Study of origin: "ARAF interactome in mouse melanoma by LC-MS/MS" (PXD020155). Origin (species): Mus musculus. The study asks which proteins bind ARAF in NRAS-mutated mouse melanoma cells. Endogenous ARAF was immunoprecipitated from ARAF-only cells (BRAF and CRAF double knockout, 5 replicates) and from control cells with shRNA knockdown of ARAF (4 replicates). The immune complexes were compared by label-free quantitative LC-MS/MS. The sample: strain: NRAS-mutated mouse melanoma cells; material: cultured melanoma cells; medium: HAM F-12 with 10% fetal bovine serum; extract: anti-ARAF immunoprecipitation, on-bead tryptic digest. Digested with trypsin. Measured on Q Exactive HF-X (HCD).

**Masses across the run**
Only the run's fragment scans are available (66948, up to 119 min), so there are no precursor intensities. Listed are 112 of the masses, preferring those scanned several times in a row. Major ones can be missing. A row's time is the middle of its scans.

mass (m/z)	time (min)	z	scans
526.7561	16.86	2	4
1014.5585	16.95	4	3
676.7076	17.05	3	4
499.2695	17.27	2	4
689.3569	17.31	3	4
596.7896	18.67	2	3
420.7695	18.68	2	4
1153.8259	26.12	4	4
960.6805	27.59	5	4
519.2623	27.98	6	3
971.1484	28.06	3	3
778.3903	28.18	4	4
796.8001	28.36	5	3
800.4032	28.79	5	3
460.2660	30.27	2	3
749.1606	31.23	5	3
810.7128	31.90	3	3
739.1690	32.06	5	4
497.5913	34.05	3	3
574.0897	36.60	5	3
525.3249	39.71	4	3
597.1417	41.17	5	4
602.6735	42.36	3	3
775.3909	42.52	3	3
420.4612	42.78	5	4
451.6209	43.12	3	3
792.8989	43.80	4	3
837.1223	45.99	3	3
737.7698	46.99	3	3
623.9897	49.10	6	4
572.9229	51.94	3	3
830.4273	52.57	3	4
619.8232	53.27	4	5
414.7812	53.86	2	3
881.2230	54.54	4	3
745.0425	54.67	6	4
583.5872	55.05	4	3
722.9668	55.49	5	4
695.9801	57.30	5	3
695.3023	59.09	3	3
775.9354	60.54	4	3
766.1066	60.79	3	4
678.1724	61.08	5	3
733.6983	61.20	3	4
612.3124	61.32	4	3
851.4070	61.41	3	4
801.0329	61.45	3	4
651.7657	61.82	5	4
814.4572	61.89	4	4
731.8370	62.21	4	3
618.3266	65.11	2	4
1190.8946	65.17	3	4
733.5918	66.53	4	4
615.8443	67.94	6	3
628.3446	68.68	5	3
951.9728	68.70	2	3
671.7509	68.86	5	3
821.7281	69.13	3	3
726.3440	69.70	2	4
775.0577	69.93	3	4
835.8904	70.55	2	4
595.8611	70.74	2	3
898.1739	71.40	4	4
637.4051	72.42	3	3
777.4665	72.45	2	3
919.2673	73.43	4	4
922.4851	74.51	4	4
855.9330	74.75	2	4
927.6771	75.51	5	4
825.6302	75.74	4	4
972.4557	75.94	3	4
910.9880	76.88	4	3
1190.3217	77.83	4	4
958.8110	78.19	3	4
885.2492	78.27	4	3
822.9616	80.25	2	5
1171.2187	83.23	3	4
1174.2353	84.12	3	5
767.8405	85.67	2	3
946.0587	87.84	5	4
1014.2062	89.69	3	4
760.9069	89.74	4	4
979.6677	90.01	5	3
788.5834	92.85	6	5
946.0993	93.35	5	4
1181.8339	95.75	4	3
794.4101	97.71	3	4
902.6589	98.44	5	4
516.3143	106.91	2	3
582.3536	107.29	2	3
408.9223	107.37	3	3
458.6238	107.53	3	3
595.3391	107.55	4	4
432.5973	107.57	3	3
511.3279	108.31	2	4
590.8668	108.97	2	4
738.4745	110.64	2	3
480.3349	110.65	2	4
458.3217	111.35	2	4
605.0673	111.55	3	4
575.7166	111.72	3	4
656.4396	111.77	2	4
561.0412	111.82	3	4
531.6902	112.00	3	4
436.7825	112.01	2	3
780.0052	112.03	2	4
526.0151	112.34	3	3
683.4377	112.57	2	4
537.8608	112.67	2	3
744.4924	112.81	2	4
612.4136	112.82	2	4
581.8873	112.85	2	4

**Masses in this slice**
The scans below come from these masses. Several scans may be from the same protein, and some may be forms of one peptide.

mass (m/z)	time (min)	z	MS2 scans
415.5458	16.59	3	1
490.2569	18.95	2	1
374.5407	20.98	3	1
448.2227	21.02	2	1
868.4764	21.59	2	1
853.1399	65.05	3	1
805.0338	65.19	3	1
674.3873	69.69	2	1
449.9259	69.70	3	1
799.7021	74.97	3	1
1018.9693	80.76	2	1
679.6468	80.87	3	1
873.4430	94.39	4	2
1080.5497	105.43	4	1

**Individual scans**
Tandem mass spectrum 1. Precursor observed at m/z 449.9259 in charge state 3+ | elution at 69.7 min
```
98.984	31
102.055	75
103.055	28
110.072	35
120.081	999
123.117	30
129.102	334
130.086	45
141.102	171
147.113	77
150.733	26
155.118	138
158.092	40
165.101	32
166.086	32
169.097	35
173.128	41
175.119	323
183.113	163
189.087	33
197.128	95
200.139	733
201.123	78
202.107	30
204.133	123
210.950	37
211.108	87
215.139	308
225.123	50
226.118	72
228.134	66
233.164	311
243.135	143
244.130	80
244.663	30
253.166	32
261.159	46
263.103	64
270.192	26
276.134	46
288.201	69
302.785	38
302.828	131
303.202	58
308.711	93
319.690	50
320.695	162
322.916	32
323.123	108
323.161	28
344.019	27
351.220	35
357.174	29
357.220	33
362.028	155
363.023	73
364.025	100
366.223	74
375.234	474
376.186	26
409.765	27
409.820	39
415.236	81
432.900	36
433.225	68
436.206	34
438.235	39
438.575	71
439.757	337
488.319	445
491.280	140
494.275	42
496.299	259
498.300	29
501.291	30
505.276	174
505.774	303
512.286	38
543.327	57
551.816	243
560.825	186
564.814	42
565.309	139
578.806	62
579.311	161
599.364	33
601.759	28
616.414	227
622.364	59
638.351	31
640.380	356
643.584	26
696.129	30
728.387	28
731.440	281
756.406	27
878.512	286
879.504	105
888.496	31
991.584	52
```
Explained peaks: 175.119 y(1) | 288.201 y(2) | 375.234 y(3) | 488.319 y(4) | 244.663 y(4)^2+ | 616.414 y(5) | 308.711 y(5)^2+ | 731.440 y(6) | 366.223 y(6)^2+ | 878.512 y(7) | 439.757 y(7)^2+ | 991.584 y(8) | 496.299 y(8)^2+ | 560.825 y(9)^2+ | 228.134 b(2) | 357.174 b(3) | 158.092 y(1)-17 | 270.192 y(2)-18 | 357.220 y(3)-18 | 551.816 y(9)-18^2+ | 211.108 b(2)-17 | 200.139 a(2) | 173.128 internal LS-28 | 183.113 internal LS-18 | 201.123 internal LS | 215.139 internal IE-28 | 225.123 internal IE-18 | 233.164 internal LF-28 | 243.135 internal IE | 244.130 internal DK | 261.159 internal LF | 263.103 internal FD | 376.186 internal LFD | 102.055 Imm-E | 120.081 Imm-F
Possible identities:
#1 NIELFDKLSLR	0.99
From: BTB/POZ domain-containing adapter for CUL3-mediated RhoA degradation protein 3 (Kctd10, Q922M3) (or a close relative)

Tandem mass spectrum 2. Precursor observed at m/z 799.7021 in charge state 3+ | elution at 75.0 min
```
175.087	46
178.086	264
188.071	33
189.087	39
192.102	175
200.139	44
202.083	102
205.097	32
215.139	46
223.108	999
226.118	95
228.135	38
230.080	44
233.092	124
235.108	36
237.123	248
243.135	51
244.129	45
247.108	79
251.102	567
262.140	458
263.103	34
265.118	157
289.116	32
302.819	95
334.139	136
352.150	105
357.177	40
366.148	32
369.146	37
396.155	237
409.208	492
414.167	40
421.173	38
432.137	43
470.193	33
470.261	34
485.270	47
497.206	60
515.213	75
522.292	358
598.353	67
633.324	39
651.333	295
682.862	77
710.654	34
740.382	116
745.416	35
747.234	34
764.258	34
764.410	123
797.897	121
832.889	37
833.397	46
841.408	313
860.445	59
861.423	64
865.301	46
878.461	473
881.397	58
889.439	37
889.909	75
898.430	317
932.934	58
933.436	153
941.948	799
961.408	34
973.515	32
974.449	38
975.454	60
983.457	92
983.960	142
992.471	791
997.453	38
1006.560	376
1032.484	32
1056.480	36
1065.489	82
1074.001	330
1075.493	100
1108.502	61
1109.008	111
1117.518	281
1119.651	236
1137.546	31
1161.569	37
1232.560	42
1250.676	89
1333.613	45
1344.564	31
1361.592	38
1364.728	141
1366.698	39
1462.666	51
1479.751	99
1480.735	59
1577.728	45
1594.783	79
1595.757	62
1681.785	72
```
Explained peaks: 262.140 y(2) | 409.208 y(3) | 522.292 y(4) | 651.333 y(5) | 764.410 y(6) | 878.461 y(7) | 1006.560 y(8) | 1119.651 y(9) | 1250.676 y(10) | 1364.728 y(11) | 682.862 y(11)^2+ | 1479.751 y(12) | 740.382 y(12)^2+ | 1594.783 y(13) | 797.897 y(13)^2+ | 841.408 y(14)^2+ | 898.430 y(15)^2+ | 941.948 y(16)^2+ | 992.471 y(17)^2+ | 1074.001 y(18)^2+ | 1117.518 y(19)^2+ | 251.102 b(2) | 414.167 b(3) | 515.213 b(4) | 244.129 y(2)-18 | 633.324 y(5)-18 | 860.445 y(7)-18 | 832.889 y(14)-17^2+ | 889.909 y(15)-17^2+ | 932.934 y(16)-18^2+ | 933.436 y(16)-17^2+ | 983.457 y(17)-18^2+ | 983.960 y(17)-17^2+ | 1065.489 y(18)-17^2+ | 1108.502 y(19)-18^2+ | 1109.008 y(19)-17^2+ | 233.092 b(2)-18 | 396.155 b(3)-18 | 497.206 b(4)-18 | 223.108 a(2) | 189.087 internal TS | 200.139 internal NI-28 | 202.083 internal SN | 215.139 internal IE-28 | 228.135 internal NI | 235.108 internal FD-28 | 237.123 internal YT-28 | 243.135 internal IE | 247.108 internal YT-18 | 263.103 internal FD | 265.118 internal YT | 289.116 internal SNS | 334.139 internal SYT-18 | 352.150 internal SYT | 357.177 internal NIE | 432.137 internal NSDD | 470.261 internal NIEL | 485.270 internal KNIE | 833.397 y(14)-17^2+ iso1
Possible identities:
#1 YSYTSNSDDNMLKNIELFDK	0.99
From: BTB/POZ domain-containing adapter for CUL3-mediated RhoA degradation protein 3 (Kctd10, Q922M3)

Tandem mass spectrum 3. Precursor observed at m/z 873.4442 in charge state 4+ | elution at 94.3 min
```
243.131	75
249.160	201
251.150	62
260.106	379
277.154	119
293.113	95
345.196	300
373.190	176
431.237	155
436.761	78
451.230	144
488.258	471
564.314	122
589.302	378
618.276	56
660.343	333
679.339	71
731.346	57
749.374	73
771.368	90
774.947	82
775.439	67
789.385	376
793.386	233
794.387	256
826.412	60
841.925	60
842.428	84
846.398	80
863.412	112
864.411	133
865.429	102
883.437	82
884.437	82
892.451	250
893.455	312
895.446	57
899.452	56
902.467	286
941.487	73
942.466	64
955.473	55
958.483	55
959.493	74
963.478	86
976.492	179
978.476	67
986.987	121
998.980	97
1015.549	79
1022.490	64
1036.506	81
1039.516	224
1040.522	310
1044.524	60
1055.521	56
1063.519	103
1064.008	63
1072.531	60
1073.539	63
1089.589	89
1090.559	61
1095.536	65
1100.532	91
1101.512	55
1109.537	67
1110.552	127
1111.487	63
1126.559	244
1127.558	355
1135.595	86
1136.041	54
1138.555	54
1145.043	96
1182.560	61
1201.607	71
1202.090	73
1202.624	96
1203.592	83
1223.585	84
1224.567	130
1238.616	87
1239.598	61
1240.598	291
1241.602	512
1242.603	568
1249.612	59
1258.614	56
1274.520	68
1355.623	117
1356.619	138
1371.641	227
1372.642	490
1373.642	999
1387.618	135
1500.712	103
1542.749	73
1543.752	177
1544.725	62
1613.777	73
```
Explained peaks: 431.237 y(5) | 488.258 y(6) | 589.302 y(7) | 660.343 y(8) | 789.385 y(9) | 902.467 y(10) | 1015.549 y(11) | 841.925 y(18)^2+ | 899.452 y(19)^2+ | 963.478 y(20)^2+ | 998.980 y(21)^2+ | 1063.519 y(22)^2+ | 1145.043 y(23)^2+ | 1201.607 y(24)^2+ | 1126.559 y(32)^3+ | 277.154 b(2) | 749.374 b(6) | 863.412 b(7) | 976.492 b(8) | 1089.589 b(9) | 1238.616 b(22)^2+ | 771.368 y(9)-18 | 1136.041 y(23)-18^2+ | 1249.612 y(25)-17^2+ | 618.276 b(5)-18 | 846.398 b(7)-17 | 958.483 b(8)-18 | 249.160 a(2) | 842.428 y(18)^2+ iso1
Possible identities:
#1 IYEETLNILLYEAQDGRGPDNALLEATGGAAGR	0.99
From: BTB/POZ domain-containing adapter for CUL3-mediated RhoA degradation protein 3 (Kctd10, Q922M3)

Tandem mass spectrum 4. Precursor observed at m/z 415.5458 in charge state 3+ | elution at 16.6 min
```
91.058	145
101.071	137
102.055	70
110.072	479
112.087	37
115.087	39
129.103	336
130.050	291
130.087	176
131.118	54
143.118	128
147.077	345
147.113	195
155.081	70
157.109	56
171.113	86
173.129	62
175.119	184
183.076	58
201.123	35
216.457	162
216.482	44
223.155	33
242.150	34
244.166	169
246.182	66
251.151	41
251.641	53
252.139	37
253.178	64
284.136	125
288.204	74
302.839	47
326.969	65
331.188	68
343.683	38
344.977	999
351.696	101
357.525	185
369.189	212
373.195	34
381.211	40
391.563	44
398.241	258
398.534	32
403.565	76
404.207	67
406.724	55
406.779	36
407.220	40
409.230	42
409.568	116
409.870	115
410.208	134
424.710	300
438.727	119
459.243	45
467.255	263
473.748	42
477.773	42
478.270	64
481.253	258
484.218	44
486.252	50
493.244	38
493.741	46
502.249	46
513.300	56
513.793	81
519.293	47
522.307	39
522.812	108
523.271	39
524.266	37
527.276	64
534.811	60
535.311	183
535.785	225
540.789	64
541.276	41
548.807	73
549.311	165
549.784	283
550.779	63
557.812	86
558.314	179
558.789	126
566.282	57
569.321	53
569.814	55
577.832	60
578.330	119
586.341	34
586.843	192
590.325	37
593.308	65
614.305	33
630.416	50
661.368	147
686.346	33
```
Explained peaks: 147.077 y(1) | 284.136 y(2) | 381.211 y(6)^2+ | 438.727 y(7)^2+ | 369.189 b(3) | 484.218 b(4) | 424.710 b(7)^2+ | 481.253 b(8)^2+ | 549.784 b(9)^2+ | 130.050 y(1)-17 | 409.870 precursor-17^3+ | 101.071 Imm-Q | 110.072 Imm-H | 112.087 Imm-R-17 | 410.208 precursor-17^3+ iso1
Possible identities:
#1 RPDDRAHLHQ	0.99
From: BTB/POZ domain-containing adapter for CUL3-mediated RhoA degradation protein 3 (Kctd10, Q922M3)

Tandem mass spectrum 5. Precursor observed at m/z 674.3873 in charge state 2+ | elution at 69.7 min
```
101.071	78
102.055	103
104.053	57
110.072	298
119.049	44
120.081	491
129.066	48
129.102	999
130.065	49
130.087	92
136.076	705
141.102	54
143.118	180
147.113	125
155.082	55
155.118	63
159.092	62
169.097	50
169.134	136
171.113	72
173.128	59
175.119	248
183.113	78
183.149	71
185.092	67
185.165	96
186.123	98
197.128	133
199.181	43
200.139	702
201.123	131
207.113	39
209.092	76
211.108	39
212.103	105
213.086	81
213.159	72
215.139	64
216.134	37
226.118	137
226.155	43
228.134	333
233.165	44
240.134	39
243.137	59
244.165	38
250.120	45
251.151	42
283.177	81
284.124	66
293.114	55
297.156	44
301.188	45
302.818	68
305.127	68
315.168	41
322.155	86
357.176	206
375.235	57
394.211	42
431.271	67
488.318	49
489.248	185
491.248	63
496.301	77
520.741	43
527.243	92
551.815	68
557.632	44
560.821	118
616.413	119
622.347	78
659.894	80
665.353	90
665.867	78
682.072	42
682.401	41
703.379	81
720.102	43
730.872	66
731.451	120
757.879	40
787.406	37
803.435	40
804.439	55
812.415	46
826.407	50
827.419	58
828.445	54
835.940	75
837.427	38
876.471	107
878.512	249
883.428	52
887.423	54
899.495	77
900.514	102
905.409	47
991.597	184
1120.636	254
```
The same neutral mass as scan 1, at another charge and at about the same time. The peaks in common include scan 1's y(3), y(4), y(5), y(6), y(7), y(8), y(8)^2+ and y(9)^2+.
Explained peaks: 175.119 y(1) | 375.235 y(3) | 488.318 y(4) | 616.413 y(5) | 731.451 y(6) | 878.512 y(7) | 991.597 y(8) | 496.301 y(8)^2+ | 1120.636 y(9) | 560.821 y(9)^2+ | 228.134 b(2) | 357.176 b(3) | 551.815 y(9)-18^2+ | 211.108 b(2)-17 | 200.139 a(2) | 665.867 precursor-17^2+ | 102.055 Imm-E | 120.081 Imm-F
Possible identities:
#1 NIELFDKLSLR	0.99
From: BTB/POZ domain-containing adapter for CUL3-mediated RhoA degradation protein 3 (Kctd10, Q922M3) (or a close relative)

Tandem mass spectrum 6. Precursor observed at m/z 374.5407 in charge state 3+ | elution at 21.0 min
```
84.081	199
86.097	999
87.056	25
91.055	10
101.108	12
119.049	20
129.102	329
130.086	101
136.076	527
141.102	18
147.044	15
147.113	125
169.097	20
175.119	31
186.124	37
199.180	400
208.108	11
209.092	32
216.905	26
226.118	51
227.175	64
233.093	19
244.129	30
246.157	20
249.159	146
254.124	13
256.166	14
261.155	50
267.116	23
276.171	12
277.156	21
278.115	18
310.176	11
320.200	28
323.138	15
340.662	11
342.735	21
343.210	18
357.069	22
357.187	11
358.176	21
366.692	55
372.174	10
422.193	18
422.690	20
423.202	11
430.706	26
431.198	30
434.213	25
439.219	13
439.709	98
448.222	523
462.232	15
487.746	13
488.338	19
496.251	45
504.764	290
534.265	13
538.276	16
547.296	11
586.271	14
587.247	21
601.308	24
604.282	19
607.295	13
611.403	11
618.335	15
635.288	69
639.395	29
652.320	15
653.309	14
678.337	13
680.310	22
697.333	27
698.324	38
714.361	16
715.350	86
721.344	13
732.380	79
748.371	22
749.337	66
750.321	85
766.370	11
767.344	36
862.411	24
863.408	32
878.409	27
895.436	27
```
Explained peaks: 147.113 y(1) | 261.155 y(2) | 462.232 y(4) | 618.335 y(5) | 732.380 y(6) | 366.692 y(6)^2+ | 895.436 y(7) | 448.222 y(7)^2+ | 504.764 y(8)^2+ | 227.175 b(2) | 129.102 y(1)-18 | 130.086 y(1)-17 | 244.129 y(2)-17 | 357.187 y(3)-18 | 358.176 y(3)-17 | 601.308 y(5)-17 | 714.361 y(6)-18 | 715.350 y(6)-17 | 878.409 y(7)-17 | 439.219 y(7)-18^2+ | 439.709 y(7)-17^2+ | 496.251 y(8)-17^2+ | 199.180 a(2) | 249.159 internal LY-28 | 277.156 internal LY | 278.115 internal YN | 434.213 internal YNR | 547.296 internal LYNR | 84.081 Imm-K-17 | 86.097 Imm-L/I | 87.056 Imm-N | 101.108 Imm-K | 136.076 Imm-Y
Possible identities:
#1 LLYNRSNNK	0.99
From: BTB/POZ domain-containing adapter for CUL3-mediated RhoA degradation protein 3 (Kctd10, Q922M3) (or a close relative)

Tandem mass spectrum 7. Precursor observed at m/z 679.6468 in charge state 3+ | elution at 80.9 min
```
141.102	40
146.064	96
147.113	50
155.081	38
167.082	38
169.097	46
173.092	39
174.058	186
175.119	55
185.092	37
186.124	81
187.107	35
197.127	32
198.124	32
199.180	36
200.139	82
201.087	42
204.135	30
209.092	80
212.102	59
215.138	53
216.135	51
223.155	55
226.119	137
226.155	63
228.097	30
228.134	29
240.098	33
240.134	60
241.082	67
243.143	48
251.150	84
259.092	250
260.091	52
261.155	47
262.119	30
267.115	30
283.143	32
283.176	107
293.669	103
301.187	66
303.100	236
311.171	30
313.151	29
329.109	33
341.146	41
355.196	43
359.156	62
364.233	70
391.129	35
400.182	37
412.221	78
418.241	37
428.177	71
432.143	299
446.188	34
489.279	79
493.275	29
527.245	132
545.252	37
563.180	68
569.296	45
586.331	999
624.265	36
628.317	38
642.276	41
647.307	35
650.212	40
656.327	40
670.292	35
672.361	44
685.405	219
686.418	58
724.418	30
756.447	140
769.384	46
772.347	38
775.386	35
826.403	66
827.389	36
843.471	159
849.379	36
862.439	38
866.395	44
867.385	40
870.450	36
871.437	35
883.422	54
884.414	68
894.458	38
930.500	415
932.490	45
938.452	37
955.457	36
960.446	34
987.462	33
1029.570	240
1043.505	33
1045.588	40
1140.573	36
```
Explained peaks: 175.119 y(1) | 418.241 y(4) | 489.279 y(5) | 586.331 y(6) | 293.669 y(6)^2+ | 685.405 y(7) | 843.471 y(9) | 930.500 y(10) | 1029.570 y(11) | 174.058 b(1) | 303.100 b(2) | 432.143 b(3) | 563.180 b(4) | 650.212 b(5) | 146.064 a(1) | 141.102 internal PA-28 | 155.081 internal AT-18 | 169.097 internal PA | 173.092 internal AT | 187.107 internal SV | 197.127 internal VP | 240.134 internal PAA | 241.082 internal EE-18 | 259.092 internal EE | 311.171 internal PAAA | 355.196 internal SAVP | 359.156 internal GDSV | 391.129 internal MSGD | 412.221 internal PAAAT
Possible identities:
#1 (ac)-MEEMSGDSVVSSAVPAAATR	0.99
From: BTB/POZ domain-containing adapter for CUL3-mediated RhoA degradation protein 3 (Kctd10, Q922M3)

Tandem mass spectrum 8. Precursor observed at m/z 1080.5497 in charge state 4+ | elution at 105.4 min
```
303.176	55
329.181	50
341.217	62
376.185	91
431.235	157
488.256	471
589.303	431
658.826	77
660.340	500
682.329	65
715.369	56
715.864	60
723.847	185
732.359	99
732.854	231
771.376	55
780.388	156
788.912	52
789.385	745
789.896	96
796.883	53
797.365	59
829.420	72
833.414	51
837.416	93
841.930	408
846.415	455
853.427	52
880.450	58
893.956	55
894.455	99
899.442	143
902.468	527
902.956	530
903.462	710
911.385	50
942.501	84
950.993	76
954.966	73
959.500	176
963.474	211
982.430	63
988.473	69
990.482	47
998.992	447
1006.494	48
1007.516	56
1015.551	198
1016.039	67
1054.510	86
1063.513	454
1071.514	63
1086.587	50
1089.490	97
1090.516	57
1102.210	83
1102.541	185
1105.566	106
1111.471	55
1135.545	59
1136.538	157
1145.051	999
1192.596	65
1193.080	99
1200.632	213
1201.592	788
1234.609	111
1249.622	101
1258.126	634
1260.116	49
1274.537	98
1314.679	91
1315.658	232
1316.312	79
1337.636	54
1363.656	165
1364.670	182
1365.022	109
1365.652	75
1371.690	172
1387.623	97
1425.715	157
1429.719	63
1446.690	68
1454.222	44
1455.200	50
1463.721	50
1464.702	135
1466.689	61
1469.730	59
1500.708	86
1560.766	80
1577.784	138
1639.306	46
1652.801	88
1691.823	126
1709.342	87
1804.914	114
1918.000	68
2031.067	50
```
Compared with scan 3, the neutral mass is about 828.42 Da heavier. Recurring here: that scan's y(11), y(18)^2+, y(19)^2+, y(20)^2+, y(21)^2+, y(22)^2+, y(23)^2+ and y(24)^2+. Moved by the same mass: that scan's b(2) to 1105.566 (b(9) here), b(6) to 1577.784 (b(13) here), b(7) to 1691.823 (b(14) here), b(8) to 1804.914 (b(15) here), b(9) to 1918.000 (b(16) here).
Explained peaks: 303.176 y(3) | 431.235 y(5) | 488.256 y(6) | 589.303 y(7) | 660.340 y(8) | 789.385 y(9) | 902.468 y(10) | 1015.551 y(11) | 1086.587 y(12) | 1200.632 y(13) | 1315.658 y(14) | 1469.730 y(16) | 841.930 y(18)^2+ | 899.442 y(19)^2+ | 963.474 y(20)^2+ | 998.992 y(21)^2+ | 1063.513 y(22)^2+ | 1145.051 y(23)^2+ | 1201.592 y(24)^2+ | 1258.126 y(25)^2+ | 1314.679 y(26)^2+ | 1371.690 y(27)^2+ | 376.185 b(3) | 829.420 b(7) | 942.501 b(8) | 1105.566 b(9) | 1234.609 b(10) | 1363.656 b(11) | 682.329 b(11)^2+ | 1464.702 b(12) | 732.854 b(12)^2+ | 1577.784 b(13) | 1691.823 b(14) | 846.415 b(14)^2+ | 1804.914 b(15) | 902.956 b(15)^2+ | 1918.000 b(16) | 959.500 b(16)^2+ | 2031.067 b(17) | 1016.039 b(17)^2+ | 1425.715 b(24)^2+ | 1454.222 b(25)^2+ | 1652.801 b(29)^2+ | 1102.210 b(29)^3+ | 1709.342 b(30)^2+ | 771.376 y(9)-18 | 833.414 y(18)-17^2+ | 954.966 y(20)-17^2+ | 990.482 y(21)-17^2+ | 1054.510 y(22)-18^2+ | 1136.538 y(23)-17^2+ | 1193.080 y(24)-17^2+ | 1249.622 y(25)-17^2+ | 1446.690 b(12)-18 | 723.847 b(12)-18^2+ | 1560.766 b(13)-17 | 780.388 b(13)-18^2+ | 837.416 b(14)-18^2+ | 893.956 b(15)-18^2+ | 950.993 b(16)-17^2+ | 329.181 internal TLN | 341.217 internal LNI | 894.455 b(15)-18^2+ iso1 | 903.462 b(15)^2+ iso1 | 1102.541 b(29)^3+ iso1 | 1364.670 b(11) iso1
Possible identities:
#1 VEFPEARIYEETLNILLYEAQDGRGPDNALLEATGGAAGR	0.99
From: BTB/POZ domain-containing adapter for CUL3-mediated RhoA degradation protein 3 (Kctd10, Q922M3)

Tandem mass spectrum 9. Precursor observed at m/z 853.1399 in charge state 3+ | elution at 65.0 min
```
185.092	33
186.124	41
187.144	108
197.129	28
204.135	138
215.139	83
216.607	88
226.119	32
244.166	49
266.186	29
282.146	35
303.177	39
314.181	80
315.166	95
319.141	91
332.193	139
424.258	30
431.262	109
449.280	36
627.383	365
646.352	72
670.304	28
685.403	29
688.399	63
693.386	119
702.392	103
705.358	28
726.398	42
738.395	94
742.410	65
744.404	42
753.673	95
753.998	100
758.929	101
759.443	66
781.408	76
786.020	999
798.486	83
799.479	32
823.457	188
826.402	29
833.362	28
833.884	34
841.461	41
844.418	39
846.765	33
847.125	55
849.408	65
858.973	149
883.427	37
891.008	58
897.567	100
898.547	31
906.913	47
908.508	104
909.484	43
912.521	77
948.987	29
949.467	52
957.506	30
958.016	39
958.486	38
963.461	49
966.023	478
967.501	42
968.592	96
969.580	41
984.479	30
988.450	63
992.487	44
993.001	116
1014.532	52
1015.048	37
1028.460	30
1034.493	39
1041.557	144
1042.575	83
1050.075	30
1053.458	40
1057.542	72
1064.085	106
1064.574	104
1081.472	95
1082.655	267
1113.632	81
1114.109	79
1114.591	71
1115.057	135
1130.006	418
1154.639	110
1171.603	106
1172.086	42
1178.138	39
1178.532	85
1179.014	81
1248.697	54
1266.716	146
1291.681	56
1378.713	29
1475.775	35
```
Explained peaks: nothing assigned
Possible identities: unknown

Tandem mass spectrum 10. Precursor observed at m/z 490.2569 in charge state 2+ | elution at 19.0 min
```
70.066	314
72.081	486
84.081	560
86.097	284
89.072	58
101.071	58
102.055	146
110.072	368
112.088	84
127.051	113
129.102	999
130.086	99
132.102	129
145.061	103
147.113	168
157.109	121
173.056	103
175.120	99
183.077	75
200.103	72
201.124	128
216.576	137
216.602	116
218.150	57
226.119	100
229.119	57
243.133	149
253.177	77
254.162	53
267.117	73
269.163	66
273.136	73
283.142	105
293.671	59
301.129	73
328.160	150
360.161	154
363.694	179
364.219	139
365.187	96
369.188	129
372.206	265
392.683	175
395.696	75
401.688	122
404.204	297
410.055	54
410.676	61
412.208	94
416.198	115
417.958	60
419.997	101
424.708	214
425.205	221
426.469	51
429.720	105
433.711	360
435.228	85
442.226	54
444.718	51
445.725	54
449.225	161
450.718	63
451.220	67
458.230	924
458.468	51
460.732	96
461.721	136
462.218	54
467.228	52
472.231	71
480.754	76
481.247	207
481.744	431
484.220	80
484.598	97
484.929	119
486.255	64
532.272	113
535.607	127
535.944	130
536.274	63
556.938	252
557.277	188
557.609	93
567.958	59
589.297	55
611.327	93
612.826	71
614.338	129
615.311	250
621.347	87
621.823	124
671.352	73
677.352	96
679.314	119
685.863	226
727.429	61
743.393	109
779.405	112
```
Relative to scan 4, the neutral mass is about 265.12 Da lighter. Shared peaks include scan 4's b(3), b(4) and b(7)^2+.
Explained peaks: 132.102 y(1) | 269.163 y(2) | 611.327 y(5) | 412.208 y(7)^2+ | 254.162 b(2) | 369.188 b(3) | 484.220 b(4) | 424.708 b(7)^2+ | 416.198 b(7)-17^2+ | 481.247 precursor-18^2+ | 481.744 precursor-17^2+ | 70.066 Imm-P | 86.097 Imm-L/I | 110.072 Imm-H | 112.088 Imm-R-17
Possible identities:
#1 RPDDRAHL	0.55
From: BTB/POZ domain-containing adapter for CUL3-mediated RhoA degradation protein 3 (Kctd10, Q922M3), if the peptide is right

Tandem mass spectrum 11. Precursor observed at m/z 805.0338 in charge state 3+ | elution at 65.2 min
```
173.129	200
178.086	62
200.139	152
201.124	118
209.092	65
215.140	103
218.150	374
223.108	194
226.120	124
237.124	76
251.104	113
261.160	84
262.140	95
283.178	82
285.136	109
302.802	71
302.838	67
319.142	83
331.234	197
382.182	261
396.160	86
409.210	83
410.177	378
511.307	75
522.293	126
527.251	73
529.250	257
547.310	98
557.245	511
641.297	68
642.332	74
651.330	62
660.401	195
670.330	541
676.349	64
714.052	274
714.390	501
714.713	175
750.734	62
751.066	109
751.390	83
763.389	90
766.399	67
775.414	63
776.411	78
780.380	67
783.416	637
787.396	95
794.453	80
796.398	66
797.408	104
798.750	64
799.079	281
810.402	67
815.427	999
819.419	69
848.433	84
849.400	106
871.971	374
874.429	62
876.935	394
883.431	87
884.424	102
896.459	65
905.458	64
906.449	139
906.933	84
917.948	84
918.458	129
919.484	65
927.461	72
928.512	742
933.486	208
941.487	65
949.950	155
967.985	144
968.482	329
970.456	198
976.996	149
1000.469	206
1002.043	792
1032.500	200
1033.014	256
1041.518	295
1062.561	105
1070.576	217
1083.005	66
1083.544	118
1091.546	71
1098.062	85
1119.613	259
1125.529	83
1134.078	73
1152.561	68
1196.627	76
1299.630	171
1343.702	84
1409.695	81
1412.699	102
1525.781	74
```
Relative to scan 2, this peptide measures about 16.00 Da heavier. Recurring here: that scan's b(2), y(2), y(3), y(4) and y(5). Shifted by that mass, divided by the ion's charge: scan 2's y(14)^2+ to 849.400, y(16)^2+ to 949.950, y(17)^2+ to 1000.469, y(19)^2+ to 1125.529.
Explained peaks: 262.140 y(2) | 409.210 y(3) | 522.293 y(4) | 651.330 y(5) | 849.400 y(14)^2+ | 949.950 y(16)^2+ | 1000.469 y(17)^2+ | 1125.529 y(19)^2+ | 251.104 b(2) | 917.948 y(16)-64^2+ | 396.160 b(3)-18 | 223.108 a(2)
Possible identities:
#1 YSYTSNSDDNM(ox)LKNIELFDK	0.90
From: BTB/POZ domain-containing adapter for CUL3-mediated RhoA degradation protein 3 (Kctd10, Q922M3)

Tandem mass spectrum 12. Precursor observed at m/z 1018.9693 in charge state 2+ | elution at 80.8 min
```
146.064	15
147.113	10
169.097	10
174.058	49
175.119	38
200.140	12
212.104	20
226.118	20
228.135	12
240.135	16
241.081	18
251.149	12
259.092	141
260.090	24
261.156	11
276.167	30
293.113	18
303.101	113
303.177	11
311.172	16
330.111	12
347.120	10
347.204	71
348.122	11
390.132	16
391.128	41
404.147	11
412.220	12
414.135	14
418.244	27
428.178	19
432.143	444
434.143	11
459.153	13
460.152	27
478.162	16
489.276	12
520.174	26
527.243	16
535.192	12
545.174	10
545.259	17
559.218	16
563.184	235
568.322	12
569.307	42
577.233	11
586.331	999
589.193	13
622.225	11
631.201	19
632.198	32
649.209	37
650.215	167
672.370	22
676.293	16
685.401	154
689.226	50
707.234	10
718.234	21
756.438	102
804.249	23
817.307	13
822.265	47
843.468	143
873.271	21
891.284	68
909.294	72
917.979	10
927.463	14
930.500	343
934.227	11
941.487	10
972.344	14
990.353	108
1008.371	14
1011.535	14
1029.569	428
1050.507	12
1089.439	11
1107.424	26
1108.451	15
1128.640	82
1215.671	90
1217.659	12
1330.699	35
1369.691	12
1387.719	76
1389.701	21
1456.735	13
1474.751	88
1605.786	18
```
Same neutral mass as scan 7, at another charge and at about the same time. Recurring here: that scan's y(1), y(4), y(5), y(6), y(7), y(9), y(10) and y(11).
Explained peaks: 175.119 y(1) | 276.167 y(2) | 347.204 y(3) | 418.244 y(4) | 489.276 y(5) | 586.331 y(6) | 685.401 y(7) | 756.438 y(8) | 843.468 y(9) | 930.500 y(10) | 1029.569 y(11) | 1128.640 y(12) | 1215.671 y(13) | 1330.699 y(14) | 1387.719 y(15) | 1474.751 y(16) | 1605.786 y(17) | 174.058 b(1) | 303.101 b(2) | 432.143 b(3) | 563.184 b(4) | 650.215 b(5) | 707.234 b(6) | 822.265 b(7) | 909.294 b(8) | 1008.371 b(9) | 1107.424 b(10) | 568.322 y(6)-18 | 569.307 y(6)-17 | 1456.735 y(16)-18 | 414.135 b(3)-18 | 545.174 b(4)-18 | 689.226 b(6)-18 | 804.249 b(7)-18 | 891.284 b(8)-18 | 990.353 b(9)-18 | 146.064 a(1) | 404.147 a(3) | 535.192 a(4) | 622.225 a(5) | 169.097 internal PA | 240.135 internal PAA | 241.081 internal EE-18 | 259.092 internal EE | 311.172 internal PAAA | 330.111 internal EMS-18 | 347.120 internal SGDS | 348.122 internal EMS | 390.132 internal EEM | 391.128 internal MSGD | 412.220 internal PAAAT
Possible identities:
#1 (ac)-MEEMSGDSVVSSAVPAAATR	0.99
From: BTB/POZ domain-containing adapter for CUL3-mediated RhoA degradation protein 3 (Kctd10, Q922M3)

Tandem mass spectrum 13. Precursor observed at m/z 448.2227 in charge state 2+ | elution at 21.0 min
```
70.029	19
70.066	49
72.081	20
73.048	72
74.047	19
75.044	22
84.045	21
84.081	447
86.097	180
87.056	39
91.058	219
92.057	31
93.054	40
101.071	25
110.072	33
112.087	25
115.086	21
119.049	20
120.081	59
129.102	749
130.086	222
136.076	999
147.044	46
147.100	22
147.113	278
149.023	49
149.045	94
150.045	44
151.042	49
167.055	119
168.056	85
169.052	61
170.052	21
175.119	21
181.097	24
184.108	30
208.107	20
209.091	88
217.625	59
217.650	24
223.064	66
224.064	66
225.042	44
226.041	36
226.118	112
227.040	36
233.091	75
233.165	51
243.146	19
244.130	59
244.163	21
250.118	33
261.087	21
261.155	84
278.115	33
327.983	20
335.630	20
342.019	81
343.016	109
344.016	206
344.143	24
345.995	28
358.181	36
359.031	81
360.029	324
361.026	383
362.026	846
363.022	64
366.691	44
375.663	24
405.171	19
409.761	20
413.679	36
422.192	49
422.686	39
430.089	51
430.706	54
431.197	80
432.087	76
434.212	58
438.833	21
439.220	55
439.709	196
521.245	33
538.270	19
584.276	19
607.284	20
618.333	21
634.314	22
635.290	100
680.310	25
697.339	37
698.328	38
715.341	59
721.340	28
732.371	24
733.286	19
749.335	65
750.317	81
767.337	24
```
Compared with scan 6, this peptide measures about 226.17 Da lighter. Recurring here: scan 6's y(1), y(2), y(5), y(6) and y(6)^2+.
Explained peaks: 147.113 y(1) | 261.155 y(2) | 618.333 y(5) | 732.371 y(6) | 366.691 y(6)^2+ | 278.115 b(2) | 434.212 b(3) | 521.245 b(4) | 635.290 b(5) | 749.335 b(6) | 129.102 y(1)-18 | 130.086 y(1)-17 | 243.146 y(2)-18 | 244.130 y(2)-17 | 715.341 y(6)-17 | 358.181 y(6)-17^2+ | 261.087 b(2)-17 | 250.118 a(2) | 721.340 a(6) | 439.220 precursor-18^2+ | 439.709 precursor-17^2+ | 84.081 Imm-K-17 | 87.056 Imm-N | 112.087 Imm-R-17 | 136.076 Imm-Y
Possible identities:
#1 YNRSNNK	0.98
From: BTB/POZ domain-containing adapter for CUL3-mediated RhoA degradation protein 3 (Kctd10, Q922M3) (or a close relative)

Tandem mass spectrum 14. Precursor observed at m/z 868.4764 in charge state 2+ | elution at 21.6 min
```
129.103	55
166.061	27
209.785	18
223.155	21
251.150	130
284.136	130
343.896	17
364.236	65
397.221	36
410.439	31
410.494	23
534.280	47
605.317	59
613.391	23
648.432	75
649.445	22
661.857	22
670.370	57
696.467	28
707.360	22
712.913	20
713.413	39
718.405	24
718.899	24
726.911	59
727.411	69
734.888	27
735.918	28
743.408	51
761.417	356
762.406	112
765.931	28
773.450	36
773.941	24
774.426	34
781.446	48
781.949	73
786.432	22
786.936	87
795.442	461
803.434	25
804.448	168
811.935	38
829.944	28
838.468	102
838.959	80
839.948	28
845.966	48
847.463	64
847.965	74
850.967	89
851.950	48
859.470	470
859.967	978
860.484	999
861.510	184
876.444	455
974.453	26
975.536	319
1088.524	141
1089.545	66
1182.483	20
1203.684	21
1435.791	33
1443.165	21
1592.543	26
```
Against scan 4, the neutral mass is about 491.32 Da heavier. The peaks in common include that scan's y(2). Moved by the same mass, divided by the ion's charge: that scan's b(4) to 975.536 (b(8) here), b(7)^2+ to 670.370 (b(11)^2+ here), b(8)^2+ to 726.911 (b(12)^2+ here), b(9)^2+ to 795.442 (b(13)^2+ here).
Explained peaks: 284.136 y(2) | 397.221 y(3) | 534.280 y(4) | 605.317 y(5) | 761.417 y(6) | 876.444 y(7) | 1088.524 y(9) | 743.408 y(12)^2+ | 811.935 y(13)^2+ | 251.150 b(2) | 364.236 b(3) | 648.432 b(5) | 975.536 b(8) | 670.370 b(11)^2+ | 726.911 b(12)^2+ | 795.442 b(13)^2+ | 974.453 y(8)-17 | 734.888 y(12)-17^2+ | 661.857 b(11)-17^2+ | 1435.791 b(12)-17 | 718.405 b(12)-17^2+ | 786.432 b(13)-18^2+ | 786.936 b(13)-17^2+ | 223.155 a(2) | 859.470 precursor-18^2+ | 859.967 precursor-17^2+ | 727.411 b(12)^2+ iso1
Possible identities:
#1 IHIKRPDDRAHLHQ	0.99
From: BTB/POZ domain-containing adapter for CUL3-mediated RhoA degradation protein 3 (Kctd10, Q922M3)

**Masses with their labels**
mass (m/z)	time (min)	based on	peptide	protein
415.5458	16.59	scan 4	RPDDRAHLHQ	Kctd10
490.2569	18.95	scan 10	RPDDRAHL (uncertain)	Kctd10, if the peptide is right
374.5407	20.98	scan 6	LLYNRSNNK	Kctd10 (or a close relative)
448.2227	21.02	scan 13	YNRSNNK	Kctd10 (or a close relative)
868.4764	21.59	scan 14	IHIKRPDDRAHLHQ	Kctd10
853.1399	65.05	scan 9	unlabelled	-
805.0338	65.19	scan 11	YSYTSNSDDNM(ox)LKNIELFDK	Kctd10
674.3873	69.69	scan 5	NIELFDKLSLR	Kctd10 (or a close relative)
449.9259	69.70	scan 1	NIELFDKLSLR	Kctd10 (or a close relative)
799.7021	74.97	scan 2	YSYTSNSDDNMLKNIELFDK	Kctd10
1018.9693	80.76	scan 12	(ac)-MEEMSGDSVVSSAVPAAATR	Kctd10
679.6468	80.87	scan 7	(ac)-MEEMSGDSVVSSAVPAAATR	Kctd10
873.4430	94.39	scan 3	IYEETLNILLYEAQDGRGPDNALLEATGGAAGR	Kctd10
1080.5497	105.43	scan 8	VEFPEARIYEETLNILLYEAQDGRGPDNALLEATGGAAGR	Kctd10

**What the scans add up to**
- Scans 1, 2, 3, 4, 5, 6, 7, 8, 11, 12, 13 and 14: 9 peptides of BTB/POZ domain-containing adapter for CUL3-mediated RhoA degradation protein 3 (Kctd10, Q922M3). These scans cover residues 1-20, 163-195, 242-281 and 302-315 of its 315 residues. 3 of the peptides could also come from a close relative. Scan 10 may belong here too.